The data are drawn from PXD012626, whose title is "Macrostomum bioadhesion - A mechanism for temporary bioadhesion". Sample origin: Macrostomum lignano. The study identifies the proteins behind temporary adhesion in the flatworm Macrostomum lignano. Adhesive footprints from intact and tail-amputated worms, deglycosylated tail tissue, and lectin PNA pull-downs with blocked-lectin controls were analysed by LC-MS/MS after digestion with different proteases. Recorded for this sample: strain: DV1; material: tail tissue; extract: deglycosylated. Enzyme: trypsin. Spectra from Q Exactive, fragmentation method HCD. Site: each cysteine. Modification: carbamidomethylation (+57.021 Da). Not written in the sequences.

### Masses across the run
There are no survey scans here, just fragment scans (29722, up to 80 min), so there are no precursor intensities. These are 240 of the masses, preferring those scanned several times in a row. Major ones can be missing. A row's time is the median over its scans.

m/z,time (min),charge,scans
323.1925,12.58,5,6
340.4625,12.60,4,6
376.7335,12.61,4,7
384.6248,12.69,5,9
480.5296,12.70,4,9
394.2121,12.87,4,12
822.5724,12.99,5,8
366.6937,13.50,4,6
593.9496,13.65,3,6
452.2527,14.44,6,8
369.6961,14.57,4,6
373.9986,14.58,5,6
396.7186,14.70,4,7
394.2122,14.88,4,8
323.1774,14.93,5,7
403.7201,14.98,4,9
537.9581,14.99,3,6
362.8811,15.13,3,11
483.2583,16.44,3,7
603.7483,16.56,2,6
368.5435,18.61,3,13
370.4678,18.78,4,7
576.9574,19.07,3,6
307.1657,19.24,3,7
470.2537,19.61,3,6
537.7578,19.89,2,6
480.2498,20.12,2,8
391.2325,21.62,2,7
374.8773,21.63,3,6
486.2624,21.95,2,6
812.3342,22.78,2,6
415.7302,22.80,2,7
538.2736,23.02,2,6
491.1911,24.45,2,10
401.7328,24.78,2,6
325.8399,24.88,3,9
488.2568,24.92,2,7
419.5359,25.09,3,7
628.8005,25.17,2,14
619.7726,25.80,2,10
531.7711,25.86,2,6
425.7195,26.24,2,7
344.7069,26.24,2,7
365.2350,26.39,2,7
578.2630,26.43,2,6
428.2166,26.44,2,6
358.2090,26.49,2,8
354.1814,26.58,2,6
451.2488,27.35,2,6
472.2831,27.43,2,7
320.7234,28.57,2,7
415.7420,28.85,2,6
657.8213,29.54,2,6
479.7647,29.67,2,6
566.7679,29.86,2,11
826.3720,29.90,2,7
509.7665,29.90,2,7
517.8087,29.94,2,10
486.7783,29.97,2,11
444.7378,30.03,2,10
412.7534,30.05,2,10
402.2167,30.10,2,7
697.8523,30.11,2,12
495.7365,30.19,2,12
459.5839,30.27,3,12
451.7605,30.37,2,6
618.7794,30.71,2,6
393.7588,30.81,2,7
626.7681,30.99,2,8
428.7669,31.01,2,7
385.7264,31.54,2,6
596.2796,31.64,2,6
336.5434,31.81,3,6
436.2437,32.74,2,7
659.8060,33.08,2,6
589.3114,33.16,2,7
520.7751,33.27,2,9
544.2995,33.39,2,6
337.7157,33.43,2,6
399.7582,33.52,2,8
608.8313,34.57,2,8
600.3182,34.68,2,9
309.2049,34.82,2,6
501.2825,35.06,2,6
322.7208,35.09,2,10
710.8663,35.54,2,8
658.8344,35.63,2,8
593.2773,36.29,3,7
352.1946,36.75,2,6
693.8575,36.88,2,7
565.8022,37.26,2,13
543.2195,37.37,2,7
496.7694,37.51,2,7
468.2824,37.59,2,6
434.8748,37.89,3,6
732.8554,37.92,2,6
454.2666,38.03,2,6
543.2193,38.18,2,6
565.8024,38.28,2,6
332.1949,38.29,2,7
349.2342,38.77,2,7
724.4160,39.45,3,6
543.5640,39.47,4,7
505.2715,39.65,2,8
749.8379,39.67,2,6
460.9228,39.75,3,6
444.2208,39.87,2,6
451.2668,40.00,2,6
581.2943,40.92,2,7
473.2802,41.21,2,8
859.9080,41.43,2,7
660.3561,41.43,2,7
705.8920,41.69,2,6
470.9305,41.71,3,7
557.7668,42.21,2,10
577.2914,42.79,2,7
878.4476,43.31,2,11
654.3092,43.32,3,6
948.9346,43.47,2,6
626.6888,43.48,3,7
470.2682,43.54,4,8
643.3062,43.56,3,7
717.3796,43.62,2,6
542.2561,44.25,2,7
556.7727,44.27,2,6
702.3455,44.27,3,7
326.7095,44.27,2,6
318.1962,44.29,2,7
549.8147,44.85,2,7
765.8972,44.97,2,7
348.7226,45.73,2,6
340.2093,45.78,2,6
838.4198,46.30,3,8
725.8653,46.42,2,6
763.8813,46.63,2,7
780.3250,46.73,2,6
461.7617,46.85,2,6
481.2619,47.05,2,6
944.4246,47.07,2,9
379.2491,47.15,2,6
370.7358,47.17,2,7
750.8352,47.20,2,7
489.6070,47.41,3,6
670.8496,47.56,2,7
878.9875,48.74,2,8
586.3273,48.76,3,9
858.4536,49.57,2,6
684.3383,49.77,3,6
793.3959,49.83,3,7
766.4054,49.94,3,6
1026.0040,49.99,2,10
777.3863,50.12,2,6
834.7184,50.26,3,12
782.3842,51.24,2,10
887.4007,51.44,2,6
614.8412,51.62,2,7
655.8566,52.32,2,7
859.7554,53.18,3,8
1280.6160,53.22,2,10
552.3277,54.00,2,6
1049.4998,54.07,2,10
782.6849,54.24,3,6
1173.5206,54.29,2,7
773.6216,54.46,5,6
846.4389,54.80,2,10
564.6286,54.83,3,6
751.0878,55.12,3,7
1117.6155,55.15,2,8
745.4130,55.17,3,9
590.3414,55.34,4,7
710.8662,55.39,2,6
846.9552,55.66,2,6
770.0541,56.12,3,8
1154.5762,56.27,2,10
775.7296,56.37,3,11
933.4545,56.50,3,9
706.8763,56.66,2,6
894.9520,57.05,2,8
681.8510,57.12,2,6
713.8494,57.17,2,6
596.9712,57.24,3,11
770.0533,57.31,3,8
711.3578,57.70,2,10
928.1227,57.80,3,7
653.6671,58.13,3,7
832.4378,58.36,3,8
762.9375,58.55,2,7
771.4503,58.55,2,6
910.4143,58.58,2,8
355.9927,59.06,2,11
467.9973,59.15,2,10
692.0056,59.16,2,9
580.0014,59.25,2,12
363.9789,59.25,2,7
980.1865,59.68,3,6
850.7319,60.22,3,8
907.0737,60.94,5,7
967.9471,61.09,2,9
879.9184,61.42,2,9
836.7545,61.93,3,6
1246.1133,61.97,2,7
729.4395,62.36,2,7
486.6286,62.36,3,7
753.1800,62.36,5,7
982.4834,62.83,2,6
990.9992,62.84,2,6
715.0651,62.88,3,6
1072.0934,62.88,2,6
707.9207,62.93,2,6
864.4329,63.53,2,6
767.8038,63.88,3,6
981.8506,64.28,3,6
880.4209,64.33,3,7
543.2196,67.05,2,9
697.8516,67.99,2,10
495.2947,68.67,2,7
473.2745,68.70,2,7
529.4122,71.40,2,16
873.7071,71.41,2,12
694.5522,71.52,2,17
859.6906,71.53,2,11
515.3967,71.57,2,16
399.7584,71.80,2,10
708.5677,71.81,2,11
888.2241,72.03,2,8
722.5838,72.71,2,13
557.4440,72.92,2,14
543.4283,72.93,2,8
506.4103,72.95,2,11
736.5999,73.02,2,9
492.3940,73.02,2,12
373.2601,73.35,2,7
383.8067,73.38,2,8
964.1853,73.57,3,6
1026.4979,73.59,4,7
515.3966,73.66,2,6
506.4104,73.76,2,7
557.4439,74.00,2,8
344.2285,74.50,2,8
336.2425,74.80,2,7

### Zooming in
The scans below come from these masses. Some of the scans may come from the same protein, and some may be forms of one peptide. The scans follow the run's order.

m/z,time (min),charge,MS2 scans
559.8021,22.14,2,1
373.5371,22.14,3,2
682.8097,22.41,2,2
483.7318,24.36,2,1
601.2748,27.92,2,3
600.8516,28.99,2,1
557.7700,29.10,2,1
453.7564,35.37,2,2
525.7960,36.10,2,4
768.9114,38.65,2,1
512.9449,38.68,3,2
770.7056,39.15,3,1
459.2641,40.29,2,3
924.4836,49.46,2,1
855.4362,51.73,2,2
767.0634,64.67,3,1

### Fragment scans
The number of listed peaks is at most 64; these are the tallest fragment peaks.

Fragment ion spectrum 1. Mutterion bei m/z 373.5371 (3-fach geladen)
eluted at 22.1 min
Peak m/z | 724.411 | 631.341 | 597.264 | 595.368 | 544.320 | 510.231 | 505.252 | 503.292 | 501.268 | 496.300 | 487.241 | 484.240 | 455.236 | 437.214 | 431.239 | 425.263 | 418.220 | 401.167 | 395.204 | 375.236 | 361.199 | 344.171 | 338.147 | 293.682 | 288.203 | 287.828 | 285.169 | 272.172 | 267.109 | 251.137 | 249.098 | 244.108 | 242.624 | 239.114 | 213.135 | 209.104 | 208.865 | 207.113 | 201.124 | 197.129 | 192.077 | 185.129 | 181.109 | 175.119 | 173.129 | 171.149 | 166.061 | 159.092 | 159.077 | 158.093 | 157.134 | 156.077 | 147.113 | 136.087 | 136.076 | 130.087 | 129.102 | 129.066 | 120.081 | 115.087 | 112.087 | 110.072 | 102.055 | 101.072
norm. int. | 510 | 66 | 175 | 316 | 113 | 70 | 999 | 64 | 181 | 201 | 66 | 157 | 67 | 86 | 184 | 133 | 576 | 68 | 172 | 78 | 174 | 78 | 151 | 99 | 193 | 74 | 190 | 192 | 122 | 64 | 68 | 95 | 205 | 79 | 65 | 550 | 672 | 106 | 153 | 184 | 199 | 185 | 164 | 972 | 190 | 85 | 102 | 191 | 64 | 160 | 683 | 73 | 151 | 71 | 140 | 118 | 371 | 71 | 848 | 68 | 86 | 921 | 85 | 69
Assignments: 505.252 y4; 175.119 y1; 418.220 y3; 129.102 b2^2; 242.624 b4-NH3^2; 159.092 Imm-W; 501.268 b4; 361.199 y2; 158.093 y1-NH3; 484.240 b4-NH3; 112.087 Imm-R-NH3; 102.055 Imm-E; 344.171 y2-NH3; 487.241 y4-H2O; 251.137 b4^2
Candidate peptides:
1. KKEDISGWR - very high, 99%

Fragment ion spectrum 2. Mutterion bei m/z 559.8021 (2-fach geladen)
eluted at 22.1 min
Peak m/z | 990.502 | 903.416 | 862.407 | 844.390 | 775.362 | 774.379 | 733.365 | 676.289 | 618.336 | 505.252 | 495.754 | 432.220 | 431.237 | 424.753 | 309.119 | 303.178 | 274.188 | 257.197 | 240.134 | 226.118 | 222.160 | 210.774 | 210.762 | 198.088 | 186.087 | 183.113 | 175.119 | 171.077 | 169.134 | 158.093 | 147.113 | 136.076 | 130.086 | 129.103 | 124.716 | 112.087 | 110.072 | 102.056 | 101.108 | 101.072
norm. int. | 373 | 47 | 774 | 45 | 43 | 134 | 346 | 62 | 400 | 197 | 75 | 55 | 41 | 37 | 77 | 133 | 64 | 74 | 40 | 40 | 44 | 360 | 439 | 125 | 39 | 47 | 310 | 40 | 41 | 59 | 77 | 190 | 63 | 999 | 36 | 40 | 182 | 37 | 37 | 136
Assignments: 862.407 y7; 618.336 y5; 990.502 y8; 733.365 y6; 175.119 y1; 505.252 y4; 495.754 y8^2; 257.197 b2; 158.093 y1-NH3; 844.390 y7-H2O; 112.087 Imm-R-NH3; 102.056 Imm-E; 101.108 a1
Candidate peptides:
1. KKEDISGWR - very high, 99%

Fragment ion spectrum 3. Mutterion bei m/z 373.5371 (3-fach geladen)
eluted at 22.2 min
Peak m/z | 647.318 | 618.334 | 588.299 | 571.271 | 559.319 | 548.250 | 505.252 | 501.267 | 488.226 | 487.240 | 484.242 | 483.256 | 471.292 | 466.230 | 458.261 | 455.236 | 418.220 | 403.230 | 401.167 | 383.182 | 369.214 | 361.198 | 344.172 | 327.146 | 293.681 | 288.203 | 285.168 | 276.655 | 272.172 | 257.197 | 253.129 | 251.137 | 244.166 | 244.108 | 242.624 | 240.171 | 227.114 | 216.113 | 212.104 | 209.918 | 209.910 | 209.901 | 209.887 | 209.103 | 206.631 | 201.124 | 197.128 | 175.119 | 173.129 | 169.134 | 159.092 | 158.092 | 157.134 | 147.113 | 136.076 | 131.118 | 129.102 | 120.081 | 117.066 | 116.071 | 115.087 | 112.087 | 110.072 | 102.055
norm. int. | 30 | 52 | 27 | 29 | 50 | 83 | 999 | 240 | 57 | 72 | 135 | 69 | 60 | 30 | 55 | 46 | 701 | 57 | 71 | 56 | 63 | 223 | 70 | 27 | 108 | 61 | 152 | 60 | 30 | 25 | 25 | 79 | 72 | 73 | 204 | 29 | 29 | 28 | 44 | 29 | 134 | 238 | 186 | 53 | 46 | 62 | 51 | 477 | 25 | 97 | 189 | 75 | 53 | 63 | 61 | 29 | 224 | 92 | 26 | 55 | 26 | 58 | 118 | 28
Same precursor as scan 1 and at about the same time. Recurring here: scan 1's b2^2, b4, b4^2, y1, y2, y3 and y4.
Assignments: 505.252 y4; 418.220 y3; 175.119 y1; 501.267 b4; 129.102 b2^2; 361.198 y2; 242.624 b4-NH3^2; 159.092 Imm-W; 484.242 b4-NH3; 251.137 b4^2; 158.092 y1-NH3; 244.108 internal-GW; 487.240 y4-H2O; 344.172 y2-NH3; 483.256 b4-H2O; 369.214 b3-NH3; 201.124 internal-IS; 112.087 Imm-R-NH3; 488.226 y4-NH3; 618.334 y5; 240.171 b2-NH3; 102.055 Imm-E; 216.113 internal-GW-CO; 173.129 internal-IS-CO; 257.197 b2; 253.129 y4^2
Candidate peptides:
1. KKEDISGWR - very high, 99%

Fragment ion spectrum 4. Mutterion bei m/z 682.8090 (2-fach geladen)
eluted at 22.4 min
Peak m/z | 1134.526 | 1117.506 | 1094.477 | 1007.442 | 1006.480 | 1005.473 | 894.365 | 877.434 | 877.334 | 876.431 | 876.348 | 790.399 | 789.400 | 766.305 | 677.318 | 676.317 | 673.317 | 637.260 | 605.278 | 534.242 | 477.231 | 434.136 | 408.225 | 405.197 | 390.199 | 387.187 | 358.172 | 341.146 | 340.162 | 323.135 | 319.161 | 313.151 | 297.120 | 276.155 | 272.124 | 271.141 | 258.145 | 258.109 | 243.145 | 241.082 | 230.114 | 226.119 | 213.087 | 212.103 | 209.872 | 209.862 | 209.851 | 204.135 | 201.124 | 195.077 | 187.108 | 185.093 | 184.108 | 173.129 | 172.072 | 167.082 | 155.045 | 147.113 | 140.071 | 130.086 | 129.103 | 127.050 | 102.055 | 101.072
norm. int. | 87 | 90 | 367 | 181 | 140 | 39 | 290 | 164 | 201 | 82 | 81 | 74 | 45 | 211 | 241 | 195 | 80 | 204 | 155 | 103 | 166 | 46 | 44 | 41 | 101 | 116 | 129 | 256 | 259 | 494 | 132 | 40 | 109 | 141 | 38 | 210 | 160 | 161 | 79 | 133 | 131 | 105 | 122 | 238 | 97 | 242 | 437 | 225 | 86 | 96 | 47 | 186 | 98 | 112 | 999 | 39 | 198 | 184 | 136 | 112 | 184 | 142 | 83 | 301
Assignments: 172.072 b2; 1094.477 y10; 101.072 Imm-Q; 894.365 y8; 340.162 b4-H2O; 341.146 b4-NH3; 204.135 y2; 766.305 y7; 271.141 b3; 637.260 y6; 877.334 y8-NH3; 155.045 b2-NH3; 129.103 y1-H2O; 147.113 y1; 1007.442 y9; 477.231 y5; 258.109 internal-QE; 319.161 y3; 358.172 b4; 130.086 y1-NH3; 173.129 internal-SI-CO; 390.199 y4; 201.124 internal-SI; 102.055 Imm-E; 876.348 y8-H2O; 243.145 a3; 187.108 y2-NH3; 434.136 internal-CSAD
Candidate peptides:
1. GNVSIQECSADGK - very high, 99%
Probable co-eluting peptide: QTQESLAAEEEK (2+), giving 230.114 b2; 276.155 y2; 405.197 y3; 534.242 y4; 605.278 y5; 676.317 y6; 789.400 y7; 876.431 y8; 1005.473 y9

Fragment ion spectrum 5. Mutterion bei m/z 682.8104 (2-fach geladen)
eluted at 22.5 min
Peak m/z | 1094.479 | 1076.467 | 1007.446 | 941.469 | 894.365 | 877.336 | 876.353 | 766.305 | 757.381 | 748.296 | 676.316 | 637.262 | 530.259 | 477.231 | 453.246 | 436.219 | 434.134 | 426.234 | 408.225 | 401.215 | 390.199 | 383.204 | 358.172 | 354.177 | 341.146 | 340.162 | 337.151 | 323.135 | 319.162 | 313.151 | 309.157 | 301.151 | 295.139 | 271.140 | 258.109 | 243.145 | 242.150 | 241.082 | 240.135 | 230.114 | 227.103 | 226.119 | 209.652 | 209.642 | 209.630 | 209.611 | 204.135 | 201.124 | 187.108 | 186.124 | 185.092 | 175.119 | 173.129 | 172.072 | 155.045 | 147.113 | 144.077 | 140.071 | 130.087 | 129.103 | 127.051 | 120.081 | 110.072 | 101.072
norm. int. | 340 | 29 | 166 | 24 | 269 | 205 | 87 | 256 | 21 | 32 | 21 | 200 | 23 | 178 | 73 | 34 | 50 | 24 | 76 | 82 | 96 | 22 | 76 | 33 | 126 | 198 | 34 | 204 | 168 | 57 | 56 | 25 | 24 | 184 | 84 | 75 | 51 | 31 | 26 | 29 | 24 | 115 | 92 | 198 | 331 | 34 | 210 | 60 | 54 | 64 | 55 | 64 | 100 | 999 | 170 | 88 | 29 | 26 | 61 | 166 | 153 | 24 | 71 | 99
The same precursor as scan 4 and at about the same time. Recurring here: that scan's y3, y4, y5, y6, y7, y8, y9 and y10.
Assignments: 172.072 b2; 1094.479 y10; 894.365 y8; 766.305 y7; 204.135 y2; 877.336 y8-NH3; 637.262 y6; 340.162 b4-H2O; 271.140 b3; 477.231 y5; 155.045 b2-NH3; 319.162 y3; 129.103 y1-H2O; 1007.446 y9; 341.146 b4-NH3; 173.129 internal-SI-CO; 101.072 Imm-Q; 390.199 y4; 147.113 y1; 876.353 y8-H2O; 258.109 internal-QE; 358.172 b4; 243.145 a3; 453.246 b5-H2O; 186.124 y2-H2O; 130.087 y1-NH3; 201.124 internal-SI; 187.108 y2-NH3; 242.150 internal-IQ; 434.134 internal-CSAD; 748.296 y7-H2O; 1076.467 y10-H2O; 230.114 internal-QE-CO; 144.077 a2; 301.151 y3-H2O
Candidate peptides:
1. GNVSIQECSADGK - very high, 99%

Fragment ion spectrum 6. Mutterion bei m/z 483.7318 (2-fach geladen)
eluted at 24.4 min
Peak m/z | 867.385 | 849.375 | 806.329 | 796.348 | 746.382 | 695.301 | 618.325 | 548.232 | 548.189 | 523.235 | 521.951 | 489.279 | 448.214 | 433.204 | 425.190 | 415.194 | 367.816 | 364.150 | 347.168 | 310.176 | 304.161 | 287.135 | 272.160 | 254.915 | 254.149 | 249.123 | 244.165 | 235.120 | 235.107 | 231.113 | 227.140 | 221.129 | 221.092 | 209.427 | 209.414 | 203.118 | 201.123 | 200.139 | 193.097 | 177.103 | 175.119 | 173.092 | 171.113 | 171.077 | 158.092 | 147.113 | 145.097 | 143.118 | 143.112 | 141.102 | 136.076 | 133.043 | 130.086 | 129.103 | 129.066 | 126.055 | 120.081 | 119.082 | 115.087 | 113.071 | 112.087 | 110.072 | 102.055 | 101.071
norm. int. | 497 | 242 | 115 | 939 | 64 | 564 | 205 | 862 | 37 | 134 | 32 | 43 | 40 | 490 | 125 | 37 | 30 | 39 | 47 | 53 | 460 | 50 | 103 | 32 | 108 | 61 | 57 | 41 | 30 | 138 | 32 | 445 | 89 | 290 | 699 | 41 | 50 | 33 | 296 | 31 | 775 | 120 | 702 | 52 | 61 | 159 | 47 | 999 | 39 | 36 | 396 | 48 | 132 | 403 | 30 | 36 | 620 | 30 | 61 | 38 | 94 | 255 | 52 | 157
Assignments: 143.118 a2; 796.348 y6; 548.232 y4; 175.119 y1; 171.113 b2; 120.081 Imm-F; 695.301 y5; 867.385 y7; 433.204 y3; 304.161 y2; 221.129 internal-TF-CO; 849.375 y7-H2O; 231.113 internal-TF-H2O; 425.190 y7-H2O^2; 173.092 internal-AT; 254.149 b3-H2O; 272.160 b3; 112.087 Imm-R-NH3; 158.092 y1-NH3; 249.123 internal-TF; 244.165 a3; 102.055 Imm-E; 287.135 y2-NH3; 145.097 internal-AT-CO; 364.150 internal-TFD; 415.194 y3-H2O
Candidate peptides:
1. VATFDEER - very high, 99%

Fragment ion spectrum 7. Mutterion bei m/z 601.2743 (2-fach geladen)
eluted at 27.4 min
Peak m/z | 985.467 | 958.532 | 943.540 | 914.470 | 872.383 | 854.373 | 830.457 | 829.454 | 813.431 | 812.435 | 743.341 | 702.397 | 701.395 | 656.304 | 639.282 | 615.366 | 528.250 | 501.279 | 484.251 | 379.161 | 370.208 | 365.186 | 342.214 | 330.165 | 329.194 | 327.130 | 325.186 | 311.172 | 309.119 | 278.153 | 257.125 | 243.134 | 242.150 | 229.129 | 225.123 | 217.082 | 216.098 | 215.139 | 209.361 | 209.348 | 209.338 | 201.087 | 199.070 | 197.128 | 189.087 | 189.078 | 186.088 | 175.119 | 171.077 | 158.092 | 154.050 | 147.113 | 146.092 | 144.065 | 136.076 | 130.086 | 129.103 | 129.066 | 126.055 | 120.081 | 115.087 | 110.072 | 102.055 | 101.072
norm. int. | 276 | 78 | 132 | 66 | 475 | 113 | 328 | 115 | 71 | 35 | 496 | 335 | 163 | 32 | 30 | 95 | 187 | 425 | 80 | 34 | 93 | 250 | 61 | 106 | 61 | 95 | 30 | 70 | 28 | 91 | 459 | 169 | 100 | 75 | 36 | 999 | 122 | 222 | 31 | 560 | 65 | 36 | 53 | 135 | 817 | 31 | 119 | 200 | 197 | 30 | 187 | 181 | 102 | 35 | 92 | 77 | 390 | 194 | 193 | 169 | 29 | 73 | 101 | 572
Assignments: 217.082 b2; 189.087 a2; 101.072 Imm-Q; 743.341 y6; 872.383 y7; 129.103 y1-H2O; 985.467 y8; 365.186 y3; 528.250 y4; 147.113 y1; 854.373 y7-H2O; 330.165 b3; 102.055 Imm-E; 136.076 Imm-Y; 278.153 y2; 130.086 y1-NH3; 199.070 b2-H2O; 379.161 internal-SQY; 656.304 y5; 639.282 y5-NH3
Candidate peptides:
1. SEIESQYSMK - very high, 99%

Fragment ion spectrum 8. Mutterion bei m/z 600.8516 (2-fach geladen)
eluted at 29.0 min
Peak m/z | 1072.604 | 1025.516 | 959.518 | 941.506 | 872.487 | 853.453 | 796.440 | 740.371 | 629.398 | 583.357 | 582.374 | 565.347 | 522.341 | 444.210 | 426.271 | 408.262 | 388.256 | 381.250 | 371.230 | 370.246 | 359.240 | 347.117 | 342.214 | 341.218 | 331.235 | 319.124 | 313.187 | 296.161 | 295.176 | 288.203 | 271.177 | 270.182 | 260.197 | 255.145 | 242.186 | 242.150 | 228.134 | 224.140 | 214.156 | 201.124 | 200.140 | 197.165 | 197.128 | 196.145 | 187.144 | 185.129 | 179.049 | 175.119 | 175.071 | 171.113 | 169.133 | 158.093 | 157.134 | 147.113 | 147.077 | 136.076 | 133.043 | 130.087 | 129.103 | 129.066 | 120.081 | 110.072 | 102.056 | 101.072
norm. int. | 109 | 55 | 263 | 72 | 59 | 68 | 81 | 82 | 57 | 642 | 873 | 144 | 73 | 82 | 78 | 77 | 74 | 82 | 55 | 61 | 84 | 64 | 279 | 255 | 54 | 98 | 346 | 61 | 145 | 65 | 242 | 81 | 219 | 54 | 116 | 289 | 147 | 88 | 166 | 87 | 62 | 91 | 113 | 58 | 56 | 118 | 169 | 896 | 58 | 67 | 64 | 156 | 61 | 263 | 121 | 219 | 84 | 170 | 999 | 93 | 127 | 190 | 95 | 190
Assignments: 129.103 y1-H2O; 959.518 y8; 147.113 y1; 260.197 y2; 101.072 Imm-Q; 130.087 y1-NH3; 242.186 b2; 1072.604 y9; 102.056 Imm-E; 388.256 y3; 941.506 b8; 370.246 y3-H2O; 872.487 y7; 629.398 y5; 371.230 y3-NH3
Candidate peptides:
1. KLSNELQQLK - high, 90%

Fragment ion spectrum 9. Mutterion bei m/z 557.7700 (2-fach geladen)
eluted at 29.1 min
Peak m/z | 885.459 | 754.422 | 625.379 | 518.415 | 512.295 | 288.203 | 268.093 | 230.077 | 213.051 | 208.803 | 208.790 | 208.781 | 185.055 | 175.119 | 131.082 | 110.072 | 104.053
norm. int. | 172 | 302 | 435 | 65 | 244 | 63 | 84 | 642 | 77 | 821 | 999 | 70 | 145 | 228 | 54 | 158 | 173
Assignments: 230.077 b2; 625.379 y5; 754.422 y6; 512.295 y4; 175.119 y1; 104.053 Imm-M; 885.459 y7; 110.072 Imm-H; 213.051 b2-NH3; 288.203 y2
Candidate peptides:
1. DNMELSHLR - very high, 99%

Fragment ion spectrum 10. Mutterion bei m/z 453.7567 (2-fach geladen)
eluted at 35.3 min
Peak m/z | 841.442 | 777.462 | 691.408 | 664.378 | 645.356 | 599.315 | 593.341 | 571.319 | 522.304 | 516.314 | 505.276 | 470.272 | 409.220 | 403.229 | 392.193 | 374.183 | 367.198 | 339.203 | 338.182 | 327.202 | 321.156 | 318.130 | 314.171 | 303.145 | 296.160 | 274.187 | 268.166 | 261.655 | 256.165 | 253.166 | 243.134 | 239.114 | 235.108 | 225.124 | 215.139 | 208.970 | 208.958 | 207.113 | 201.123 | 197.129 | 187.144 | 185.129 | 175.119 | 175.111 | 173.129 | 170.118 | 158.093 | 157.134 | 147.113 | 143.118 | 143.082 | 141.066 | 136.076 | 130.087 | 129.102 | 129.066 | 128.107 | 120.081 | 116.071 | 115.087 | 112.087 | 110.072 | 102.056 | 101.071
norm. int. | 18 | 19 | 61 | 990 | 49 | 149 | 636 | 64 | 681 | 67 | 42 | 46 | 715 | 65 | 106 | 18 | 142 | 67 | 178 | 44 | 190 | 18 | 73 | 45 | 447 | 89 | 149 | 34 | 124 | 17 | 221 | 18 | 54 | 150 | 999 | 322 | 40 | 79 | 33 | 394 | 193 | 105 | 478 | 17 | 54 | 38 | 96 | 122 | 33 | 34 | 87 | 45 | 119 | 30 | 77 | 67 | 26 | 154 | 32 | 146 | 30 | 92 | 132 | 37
Assignments: 215.139 a2; 664.378 y6; 409.220 y3; 522.304 y4; 593.341 y5; 175.119 y1; 296.160 b3-H2O; 243.134 b2; 321.156 y2-NH3; 338.182 y2; 225.124 b2-H2O; 115.087 internal-AA-CO; 367.198 b4-H2O; 102.056 a1; 256.165 internal-LAA; 157.134 internal-LA-CO; 136.076 Imm-Y; 392.193 y3-NH3; 185.129 internal-LA; 158.093 y1-NH3; 143.082 internal-AA; 207.113 internal-AY-CO; 314.171 b3; 235.108 internal-AY; 327.202 internal-AALA; 505.276 y4-NH3; 261.655 y4^2; 112.087 Imm-R-NH3; 777.462 y7
Candidate peptides:
1. ELAALAYR - very high, 99%

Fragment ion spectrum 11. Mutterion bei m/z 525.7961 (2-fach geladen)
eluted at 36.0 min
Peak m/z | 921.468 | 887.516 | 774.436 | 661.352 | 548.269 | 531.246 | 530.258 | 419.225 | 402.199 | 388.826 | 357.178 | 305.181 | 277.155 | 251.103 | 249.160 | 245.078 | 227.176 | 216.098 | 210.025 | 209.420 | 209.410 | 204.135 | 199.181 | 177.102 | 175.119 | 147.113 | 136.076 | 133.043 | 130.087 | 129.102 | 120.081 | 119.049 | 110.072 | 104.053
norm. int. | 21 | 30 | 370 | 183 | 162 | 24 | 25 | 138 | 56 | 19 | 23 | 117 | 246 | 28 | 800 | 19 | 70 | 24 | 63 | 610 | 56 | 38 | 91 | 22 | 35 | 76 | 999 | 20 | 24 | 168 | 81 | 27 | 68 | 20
Assignments: 136.076 Imm-Y; 249.160 a2; 774.436 y7; 277.155 b2; 661.352 y6; 129.102 y1-H2O; 548.269 y5; 419.225 y4; 305.181 y3; 199.181 internal-IL-CO; 147.113 y1; 227.176 internal-IL; 402.199 y4-NH3; 204.135 y2; 887.516 y8; 530.258 y5-H2O; 216.098 internal-NT; 531.246 y5-NH3; 130.087 y1-NH3; 357.178 internal-LEN
Candidate peptides:
1. YILLENTGK - very high, 99%

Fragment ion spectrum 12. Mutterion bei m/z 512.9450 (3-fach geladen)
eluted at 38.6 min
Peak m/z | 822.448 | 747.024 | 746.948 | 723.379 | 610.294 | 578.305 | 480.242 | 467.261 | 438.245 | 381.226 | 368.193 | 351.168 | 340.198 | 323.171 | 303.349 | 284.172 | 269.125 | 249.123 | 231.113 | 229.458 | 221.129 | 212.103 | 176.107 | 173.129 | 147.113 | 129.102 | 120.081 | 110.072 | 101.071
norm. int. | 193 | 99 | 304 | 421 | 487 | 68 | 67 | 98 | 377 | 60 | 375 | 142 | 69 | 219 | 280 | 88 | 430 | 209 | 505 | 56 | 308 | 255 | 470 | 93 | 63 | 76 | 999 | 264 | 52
Assignments: 120.081 Imm-F; 231.113 b2-H2O; 610.294 y6; 269.125 internal-PNG; 723.379 y7; 438.245 y4; 368.193 internal-VPNG; 221.129 a2; 110.072 Imm-H; 212.103 internal-PN; 249.123 b2; 822.448 y8; 467.261 internal-PNGVV; 284.172 y2; 129.102 y1-H2O; 147.113 y1; 381.226 y3
Candidate peptides:
1. FTVPNGVVLGDGPHK - very high, 99%

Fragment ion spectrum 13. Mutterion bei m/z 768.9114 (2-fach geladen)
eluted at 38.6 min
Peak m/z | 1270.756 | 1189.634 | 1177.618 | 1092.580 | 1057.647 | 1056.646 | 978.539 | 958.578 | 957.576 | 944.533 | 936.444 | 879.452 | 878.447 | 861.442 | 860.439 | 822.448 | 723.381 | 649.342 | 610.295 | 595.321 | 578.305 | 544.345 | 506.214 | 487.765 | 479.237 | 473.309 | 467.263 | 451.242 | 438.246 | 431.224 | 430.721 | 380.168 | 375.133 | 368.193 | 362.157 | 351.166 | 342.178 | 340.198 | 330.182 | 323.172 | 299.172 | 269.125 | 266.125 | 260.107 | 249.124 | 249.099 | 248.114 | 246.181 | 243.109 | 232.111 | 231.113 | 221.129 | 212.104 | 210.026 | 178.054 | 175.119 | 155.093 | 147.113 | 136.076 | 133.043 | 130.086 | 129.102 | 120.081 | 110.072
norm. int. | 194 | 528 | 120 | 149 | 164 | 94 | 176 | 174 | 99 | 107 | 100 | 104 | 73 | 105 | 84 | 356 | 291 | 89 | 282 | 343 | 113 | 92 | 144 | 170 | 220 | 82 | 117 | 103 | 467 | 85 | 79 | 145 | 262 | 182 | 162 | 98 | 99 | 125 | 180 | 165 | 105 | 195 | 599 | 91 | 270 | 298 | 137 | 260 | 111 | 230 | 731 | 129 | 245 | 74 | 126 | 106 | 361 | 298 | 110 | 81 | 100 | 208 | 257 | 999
Same neutral mass as scan 12, in a different charge state and at about the same time. Recurring here: that scan's b2, y1, y4, y6, y7 and y8.
Assignments: 110.072 Imm-H; 231.113 b2-H2O; 1189.634 y12; 438.246 y4; 822.448 y8; 595.321 y12^2; 147.113 y1; 723.381 y7; 610.295 y6; 249.124 b2; 120.081 Imm-F; 212.104 internal-PN; 129.102 y1-H2O; 269.125 internal-PNG; 368.193 internal-VPNG; 330.182 b3-H2O; 978.539 y10; 1092.580 y11; 221.129 a2; 467.263 internal-PNGVV; 130.086 y1-NH3
Candidate peptides:
1. FTVPNGVVLGDGPHK - very high, 99%

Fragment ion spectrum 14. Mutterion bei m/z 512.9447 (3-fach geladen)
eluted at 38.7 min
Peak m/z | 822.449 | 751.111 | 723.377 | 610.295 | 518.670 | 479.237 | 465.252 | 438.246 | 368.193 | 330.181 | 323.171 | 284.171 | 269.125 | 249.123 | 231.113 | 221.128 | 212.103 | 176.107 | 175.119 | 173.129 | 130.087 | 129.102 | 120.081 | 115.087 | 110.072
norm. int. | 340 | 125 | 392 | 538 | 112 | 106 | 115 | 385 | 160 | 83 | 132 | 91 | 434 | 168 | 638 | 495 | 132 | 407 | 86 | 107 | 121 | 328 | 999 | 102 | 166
Same precursor as scan 12 and at about the same time. Shared peaks include that scan's b2, y2, y4, y6, y7 and y8.
Assignments: 120.081 Imm-F; 231.113 b2-H2O; 610.295 y6; 221.128 a2; 269.125 internal-PNG; 723.377 y7; 438.246 y4; 822.449 y8; 129.102 y1-H2O; 249.123 b2; 110.072 Imm-H; 368.193 internal-VPNG; 212.103 internal-PN; 130.087 y1-NH3; 284.171 y2; 330.181 b3-H2O
Candidate peptides:
1. FTVPNGVVLGDGPHK - high, 90%

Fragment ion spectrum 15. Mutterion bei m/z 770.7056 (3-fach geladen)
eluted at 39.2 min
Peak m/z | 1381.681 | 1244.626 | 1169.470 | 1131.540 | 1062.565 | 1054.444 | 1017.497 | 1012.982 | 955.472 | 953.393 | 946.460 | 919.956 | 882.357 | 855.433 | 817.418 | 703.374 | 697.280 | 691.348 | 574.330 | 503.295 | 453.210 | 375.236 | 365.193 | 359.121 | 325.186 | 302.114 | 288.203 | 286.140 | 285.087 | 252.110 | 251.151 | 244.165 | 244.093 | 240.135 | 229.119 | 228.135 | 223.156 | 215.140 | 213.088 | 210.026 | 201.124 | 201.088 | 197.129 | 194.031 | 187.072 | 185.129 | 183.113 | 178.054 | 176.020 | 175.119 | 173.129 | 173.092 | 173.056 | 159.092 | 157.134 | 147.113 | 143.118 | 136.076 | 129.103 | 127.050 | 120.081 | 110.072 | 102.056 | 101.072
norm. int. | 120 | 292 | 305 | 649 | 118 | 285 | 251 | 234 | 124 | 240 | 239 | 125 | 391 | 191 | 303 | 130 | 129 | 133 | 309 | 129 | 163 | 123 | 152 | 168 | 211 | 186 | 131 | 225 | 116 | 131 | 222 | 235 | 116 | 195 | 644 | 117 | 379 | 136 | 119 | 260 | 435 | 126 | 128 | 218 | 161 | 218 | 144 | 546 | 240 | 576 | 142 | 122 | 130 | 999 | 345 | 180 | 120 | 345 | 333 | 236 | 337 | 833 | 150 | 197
Assignments: 110.072 Imm-H; 1131.540 y10; 175.119 y1; 574.330 y5; 817.418 y7; 1244.626 y11; 1017.497 y9; 946.460 y8; 1012.982 y18^2; 286.140 b3; 101.072 Imm-Q; 855.433 y15^2; 365.193 internal-LNH; 102.056 Imm-E; 691.348 y12^2; 288.203 y2; 173.056 b2; 703.374 y6; 503.295 y4; 919.956 y16^2; 955.472 y17^2; 375.236 y3; 1381.681 y12
Candidate peptides:
1. GDLDAETLNHINAENEAQSLR - very high, 99%

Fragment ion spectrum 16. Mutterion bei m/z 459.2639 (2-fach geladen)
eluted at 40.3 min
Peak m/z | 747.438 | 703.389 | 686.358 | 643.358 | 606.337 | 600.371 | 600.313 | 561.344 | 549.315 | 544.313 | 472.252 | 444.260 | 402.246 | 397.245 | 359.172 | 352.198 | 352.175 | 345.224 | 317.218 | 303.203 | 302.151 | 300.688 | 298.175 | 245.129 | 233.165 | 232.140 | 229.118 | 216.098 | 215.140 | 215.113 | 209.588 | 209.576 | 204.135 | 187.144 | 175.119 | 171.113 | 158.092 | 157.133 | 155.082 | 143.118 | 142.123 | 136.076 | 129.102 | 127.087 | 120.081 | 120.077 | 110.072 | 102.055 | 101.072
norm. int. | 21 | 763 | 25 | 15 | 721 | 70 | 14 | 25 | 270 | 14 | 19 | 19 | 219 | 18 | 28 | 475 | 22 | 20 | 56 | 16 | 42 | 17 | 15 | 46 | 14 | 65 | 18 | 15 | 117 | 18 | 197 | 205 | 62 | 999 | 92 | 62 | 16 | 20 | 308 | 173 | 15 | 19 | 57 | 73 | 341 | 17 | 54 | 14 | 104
Assignments: 187.144 a2; 703.389 y7; 606.337 y6; 352.198 y7^2; 120.081 Imm-F; 155.082 internal-PG; 549.315 y5; 402.246 y4; 143.118 internal-GI-CO; 215.140 b2; 175.119 y1; 127.087 internal-PG-CO; 232.140 y2; 171.113 internal-GI; 302.151 internal-PGF; 359.172 internal-PGFG; 686.358 y7-NH3; 345.224 y3; 472.252 internal-PGFGI; 215.113 y2-NH3; 158.092 y1-NH3
Candidate peptides:
1. TLPGFGIGR - very high, 99%

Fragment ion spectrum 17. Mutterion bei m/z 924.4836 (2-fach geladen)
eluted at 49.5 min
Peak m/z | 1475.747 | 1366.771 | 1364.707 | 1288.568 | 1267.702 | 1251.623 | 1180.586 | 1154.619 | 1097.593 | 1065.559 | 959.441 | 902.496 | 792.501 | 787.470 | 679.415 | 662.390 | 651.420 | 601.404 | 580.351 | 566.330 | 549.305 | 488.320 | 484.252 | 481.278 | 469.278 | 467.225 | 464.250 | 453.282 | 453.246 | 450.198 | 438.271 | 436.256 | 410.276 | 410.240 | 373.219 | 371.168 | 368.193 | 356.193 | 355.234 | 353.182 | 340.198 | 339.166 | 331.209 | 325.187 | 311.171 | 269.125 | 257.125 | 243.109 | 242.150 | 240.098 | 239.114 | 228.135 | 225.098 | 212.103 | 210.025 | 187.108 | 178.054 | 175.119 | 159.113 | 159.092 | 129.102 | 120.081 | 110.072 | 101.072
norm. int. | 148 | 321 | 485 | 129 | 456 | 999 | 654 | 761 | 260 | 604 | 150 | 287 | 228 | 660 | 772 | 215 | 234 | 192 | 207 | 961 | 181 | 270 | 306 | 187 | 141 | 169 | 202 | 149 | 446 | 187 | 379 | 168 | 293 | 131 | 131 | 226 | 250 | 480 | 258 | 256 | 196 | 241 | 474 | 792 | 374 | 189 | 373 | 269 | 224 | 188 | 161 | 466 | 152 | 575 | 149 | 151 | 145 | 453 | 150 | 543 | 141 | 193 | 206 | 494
Assignments: 1251.623 y11; 787.470 y7; 1180.586 y10; 1065.559 y9; 101.072 Imm-Q; 1364.707 y12; 356.193 b3; 228.135 b2; 175.119 y1; 484.252 b4; 902.496 y8; 488.320 y4; 339.166 b3-NH3; 371.168 internal-NQQ; 601.404 y5; 467.225 b4-NH3; 1475.747 y13-NH3
Candidate peptides:
1. LNQQLADYDGEISLLR - very high, 99%

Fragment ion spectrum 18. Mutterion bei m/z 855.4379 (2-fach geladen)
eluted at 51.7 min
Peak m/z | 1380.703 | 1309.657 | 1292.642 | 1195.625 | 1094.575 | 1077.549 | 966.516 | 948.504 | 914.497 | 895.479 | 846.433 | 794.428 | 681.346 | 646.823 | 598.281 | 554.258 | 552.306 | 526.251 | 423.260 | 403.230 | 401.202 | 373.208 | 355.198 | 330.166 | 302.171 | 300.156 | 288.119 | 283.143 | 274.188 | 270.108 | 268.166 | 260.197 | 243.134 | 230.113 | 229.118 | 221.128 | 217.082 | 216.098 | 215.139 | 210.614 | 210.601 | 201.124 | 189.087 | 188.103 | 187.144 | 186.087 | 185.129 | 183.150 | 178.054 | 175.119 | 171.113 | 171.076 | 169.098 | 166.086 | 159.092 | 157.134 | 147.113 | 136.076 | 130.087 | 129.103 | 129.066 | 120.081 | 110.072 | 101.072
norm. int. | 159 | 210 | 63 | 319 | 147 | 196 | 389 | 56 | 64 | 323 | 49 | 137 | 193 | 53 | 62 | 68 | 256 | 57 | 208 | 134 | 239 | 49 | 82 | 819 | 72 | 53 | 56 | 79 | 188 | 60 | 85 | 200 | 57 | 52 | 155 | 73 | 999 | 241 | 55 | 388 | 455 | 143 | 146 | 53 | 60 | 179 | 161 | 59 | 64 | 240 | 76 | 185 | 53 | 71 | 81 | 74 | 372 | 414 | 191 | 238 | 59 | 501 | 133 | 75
Assignments: 217.082 b2; 330.166 b3; 136.076 Imm-Y; 966.516 y8; 147.113 y1; 895.479 y7; 1195.625 y10; 552.306 y4; 216.098 internal-NT; 401.202 b4; 129.103 y1-H2O; 1309.657 y11; 423.260 y3; 260.197 y2; 1077.549 y9-NH3; 681.346 y5; 130.087 y1-NH3; 186.087 internal-AN; 185.129 internal-LA; 1380.703 y12; 229.118 internal-DL; 1094.575 y9; 189.087 a2; 201.124 internal-DL-CO; 794.428 y6; 101.072 Imm-Q; 157.134 internal-LA-CO; 302.171 a3; 1292.642 y11-NH3; 598.281 b6-H2O; 187.144 internal-TL-CO; 243.134 internal-LE; 948.504 y8-H2O; 215.139 internal-TL; 646.823 y11-NH3^2; 300.156 internal-DLA; 188.103 internal-NT-CO; 230.113 internal-TQ; 846.433 precursor-H2O^2; 373.208 a4
Candidate peptides:
1. TDLANTQATLEEYLK - very high, 99%

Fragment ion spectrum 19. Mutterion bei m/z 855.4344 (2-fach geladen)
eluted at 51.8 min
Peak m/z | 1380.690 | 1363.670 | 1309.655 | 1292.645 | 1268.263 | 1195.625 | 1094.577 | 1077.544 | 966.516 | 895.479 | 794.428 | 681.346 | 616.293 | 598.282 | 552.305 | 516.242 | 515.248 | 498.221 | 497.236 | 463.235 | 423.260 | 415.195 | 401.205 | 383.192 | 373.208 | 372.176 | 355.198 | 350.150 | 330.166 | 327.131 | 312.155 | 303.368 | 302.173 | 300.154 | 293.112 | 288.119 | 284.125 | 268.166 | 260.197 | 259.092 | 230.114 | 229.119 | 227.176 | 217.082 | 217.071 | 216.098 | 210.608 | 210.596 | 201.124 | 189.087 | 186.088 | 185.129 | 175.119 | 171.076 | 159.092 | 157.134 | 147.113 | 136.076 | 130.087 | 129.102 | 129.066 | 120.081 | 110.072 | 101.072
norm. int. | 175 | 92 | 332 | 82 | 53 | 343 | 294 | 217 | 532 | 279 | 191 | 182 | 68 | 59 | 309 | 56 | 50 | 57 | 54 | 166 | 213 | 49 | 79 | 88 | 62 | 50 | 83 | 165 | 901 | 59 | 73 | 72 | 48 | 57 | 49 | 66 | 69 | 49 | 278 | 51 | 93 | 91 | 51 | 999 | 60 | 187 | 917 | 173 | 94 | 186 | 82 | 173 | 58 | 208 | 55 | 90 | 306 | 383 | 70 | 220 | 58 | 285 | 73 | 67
Same precursor as scan 18 and at about the same time. Shared peaks include that scan's y5, y6, y7, y8, y9, y10, y11 and y12.
Assignments: 217.082 b2; 330.166 b3; 966.516 y8; 136.076 Imm-Y; 1195.625 y10; 1309.655 y11; 552.305 y4; 147.113 y1; 1094.577 y9; 895.479 y7; 260.197 y2; 129.102 y1-H2O; 1077.544 y9-NH3; 423.260 y3; 794.428 y6; 216.098 internal-NT; 189.087 a2; 681.346 y5; 1380.690 y12; 185.129 internal-LA; 201.124 internal-DL-CO; 230.114 internal-TQ; 1363.670 y12-NH3; 229.119 internal-DL; 157.134 internal-LA-CO; 383.192 b4-H2O; 1292.645 y11-NH3; 186.088 internal-AN; 401.205 b4; 312.155 b3-H2O; 130.087 y1-NH3; 616.293 b6; 101.072 Imm-Q; 373.208 a4; 598.282 b6-H2O; 300.154 internal-DLA; 498.221 b5-NH3; 497.236 b5-H2O; 259.092 internal-EE; 372.176 internal-LEE; 515.248 b5; 293.112 internal-EY; 415.195 internal-ANTQ; 302.173 a3
Candidate peptides:
1. TDLANTQATLEEYLK - very high, 99%

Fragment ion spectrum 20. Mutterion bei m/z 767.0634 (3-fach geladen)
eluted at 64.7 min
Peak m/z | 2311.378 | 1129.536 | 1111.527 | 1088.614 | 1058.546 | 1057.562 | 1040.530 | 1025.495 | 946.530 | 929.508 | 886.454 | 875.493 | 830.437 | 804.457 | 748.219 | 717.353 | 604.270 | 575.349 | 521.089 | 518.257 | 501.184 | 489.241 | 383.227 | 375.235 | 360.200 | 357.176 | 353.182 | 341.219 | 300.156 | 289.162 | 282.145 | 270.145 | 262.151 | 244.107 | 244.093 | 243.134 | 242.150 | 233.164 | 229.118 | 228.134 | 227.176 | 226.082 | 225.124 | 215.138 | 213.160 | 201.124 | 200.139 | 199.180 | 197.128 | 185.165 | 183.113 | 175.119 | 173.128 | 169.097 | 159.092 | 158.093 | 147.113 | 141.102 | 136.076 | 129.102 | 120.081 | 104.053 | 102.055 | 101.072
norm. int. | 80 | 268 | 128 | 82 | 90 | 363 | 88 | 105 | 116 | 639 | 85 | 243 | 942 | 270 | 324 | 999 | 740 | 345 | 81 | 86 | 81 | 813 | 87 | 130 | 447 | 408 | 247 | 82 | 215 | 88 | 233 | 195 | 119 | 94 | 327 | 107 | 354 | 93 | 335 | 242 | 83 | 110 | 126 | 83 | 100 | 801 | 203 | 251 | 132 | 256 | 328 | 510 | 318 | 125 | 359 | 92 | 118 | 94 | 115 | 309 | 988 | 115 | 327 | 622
Assignments: 717.353 y6; 830.437 y7; 489.241 y4; 201.124 b2; 604.270 y5; 929.508 y8; 101.072 Imm-Q; 175.119 y1; 360.200 y3; 357.176 internal-DQL; 1057.562 y9; 242.150 internal-QL; 229.118 internal-LD; 183.113 b2-H2O; 102.055 Imm-E; 244.093 internal-DQ; 173.128 a2; 1129.536 b10; 185.165 internal-VL-CO; 199.180 internal-LL-CO; 228.134 internal-LN; 200.139 internal-LN-CO; 270.145 b3-H2O; 1111.527 b10-H2O; 225.124 internal-LE-H2O; 243.134 internal-LE; 213.160 internal-VL; 158.093 y1-NH3; 1040.530 y9-NH3; 289.162 y2; 383.227 b4-H2O; 886.454 b8; 215.138 internal-LE-CO; 227.176 internal-LL; 341.219 internal-LQV
Candidate peptides:
1. ISSLEDQLNELQVLLDEANR - very high, 99%

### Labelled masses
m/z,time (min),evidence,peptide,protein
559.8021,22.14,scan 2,KKEDISGWR,if1
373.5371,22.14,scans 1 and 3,KKEDISGWR,if1
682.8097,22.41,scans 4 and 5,GNVSIQECSADGK,if1
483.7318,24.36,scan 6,VATFDEER,if1
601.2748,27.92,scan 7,SEIESQYSMK,if1
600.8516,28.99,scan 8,KLSNELQQLK,if1
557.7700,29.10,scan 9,DNMELSHLR,if1
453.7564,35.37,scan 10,ELAALAYR,if1
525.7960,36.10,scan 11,YILLENTGK,if1
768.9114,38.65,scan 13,FTVPNGVVLGDGPHK,if1
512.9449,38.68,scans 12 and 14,FTVPNGVVLGDGPHK,if1
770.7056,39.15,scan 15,GDLDAETLNHINAENEAQSLR,if1
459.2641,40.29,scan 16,TLPGFGIGR,if1
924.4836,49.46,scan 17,LNQQLADYDGEISLLR,if1
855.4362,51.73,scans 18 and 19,TDLANTQATLEEYLK,if1
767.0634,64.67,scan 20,ISSLEDQLNELQVLLDEANR,if1

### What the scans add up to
- Scans 1, 2, 3, 4, 5, 6, 7, 8, 9, 10, 11, 12, 13, 14, 15, 16, 17, 18, 19 and 20: 14 peptides of Intermediate filament b-like protein (if1, W0GAA8). These scans cover residues 35-43, 109-118, 157-176, 188-203, 206-213, 232-252, 268-275, 309-318, 329-337, 391-405, 492-522 and 536-550 of its 604 residues.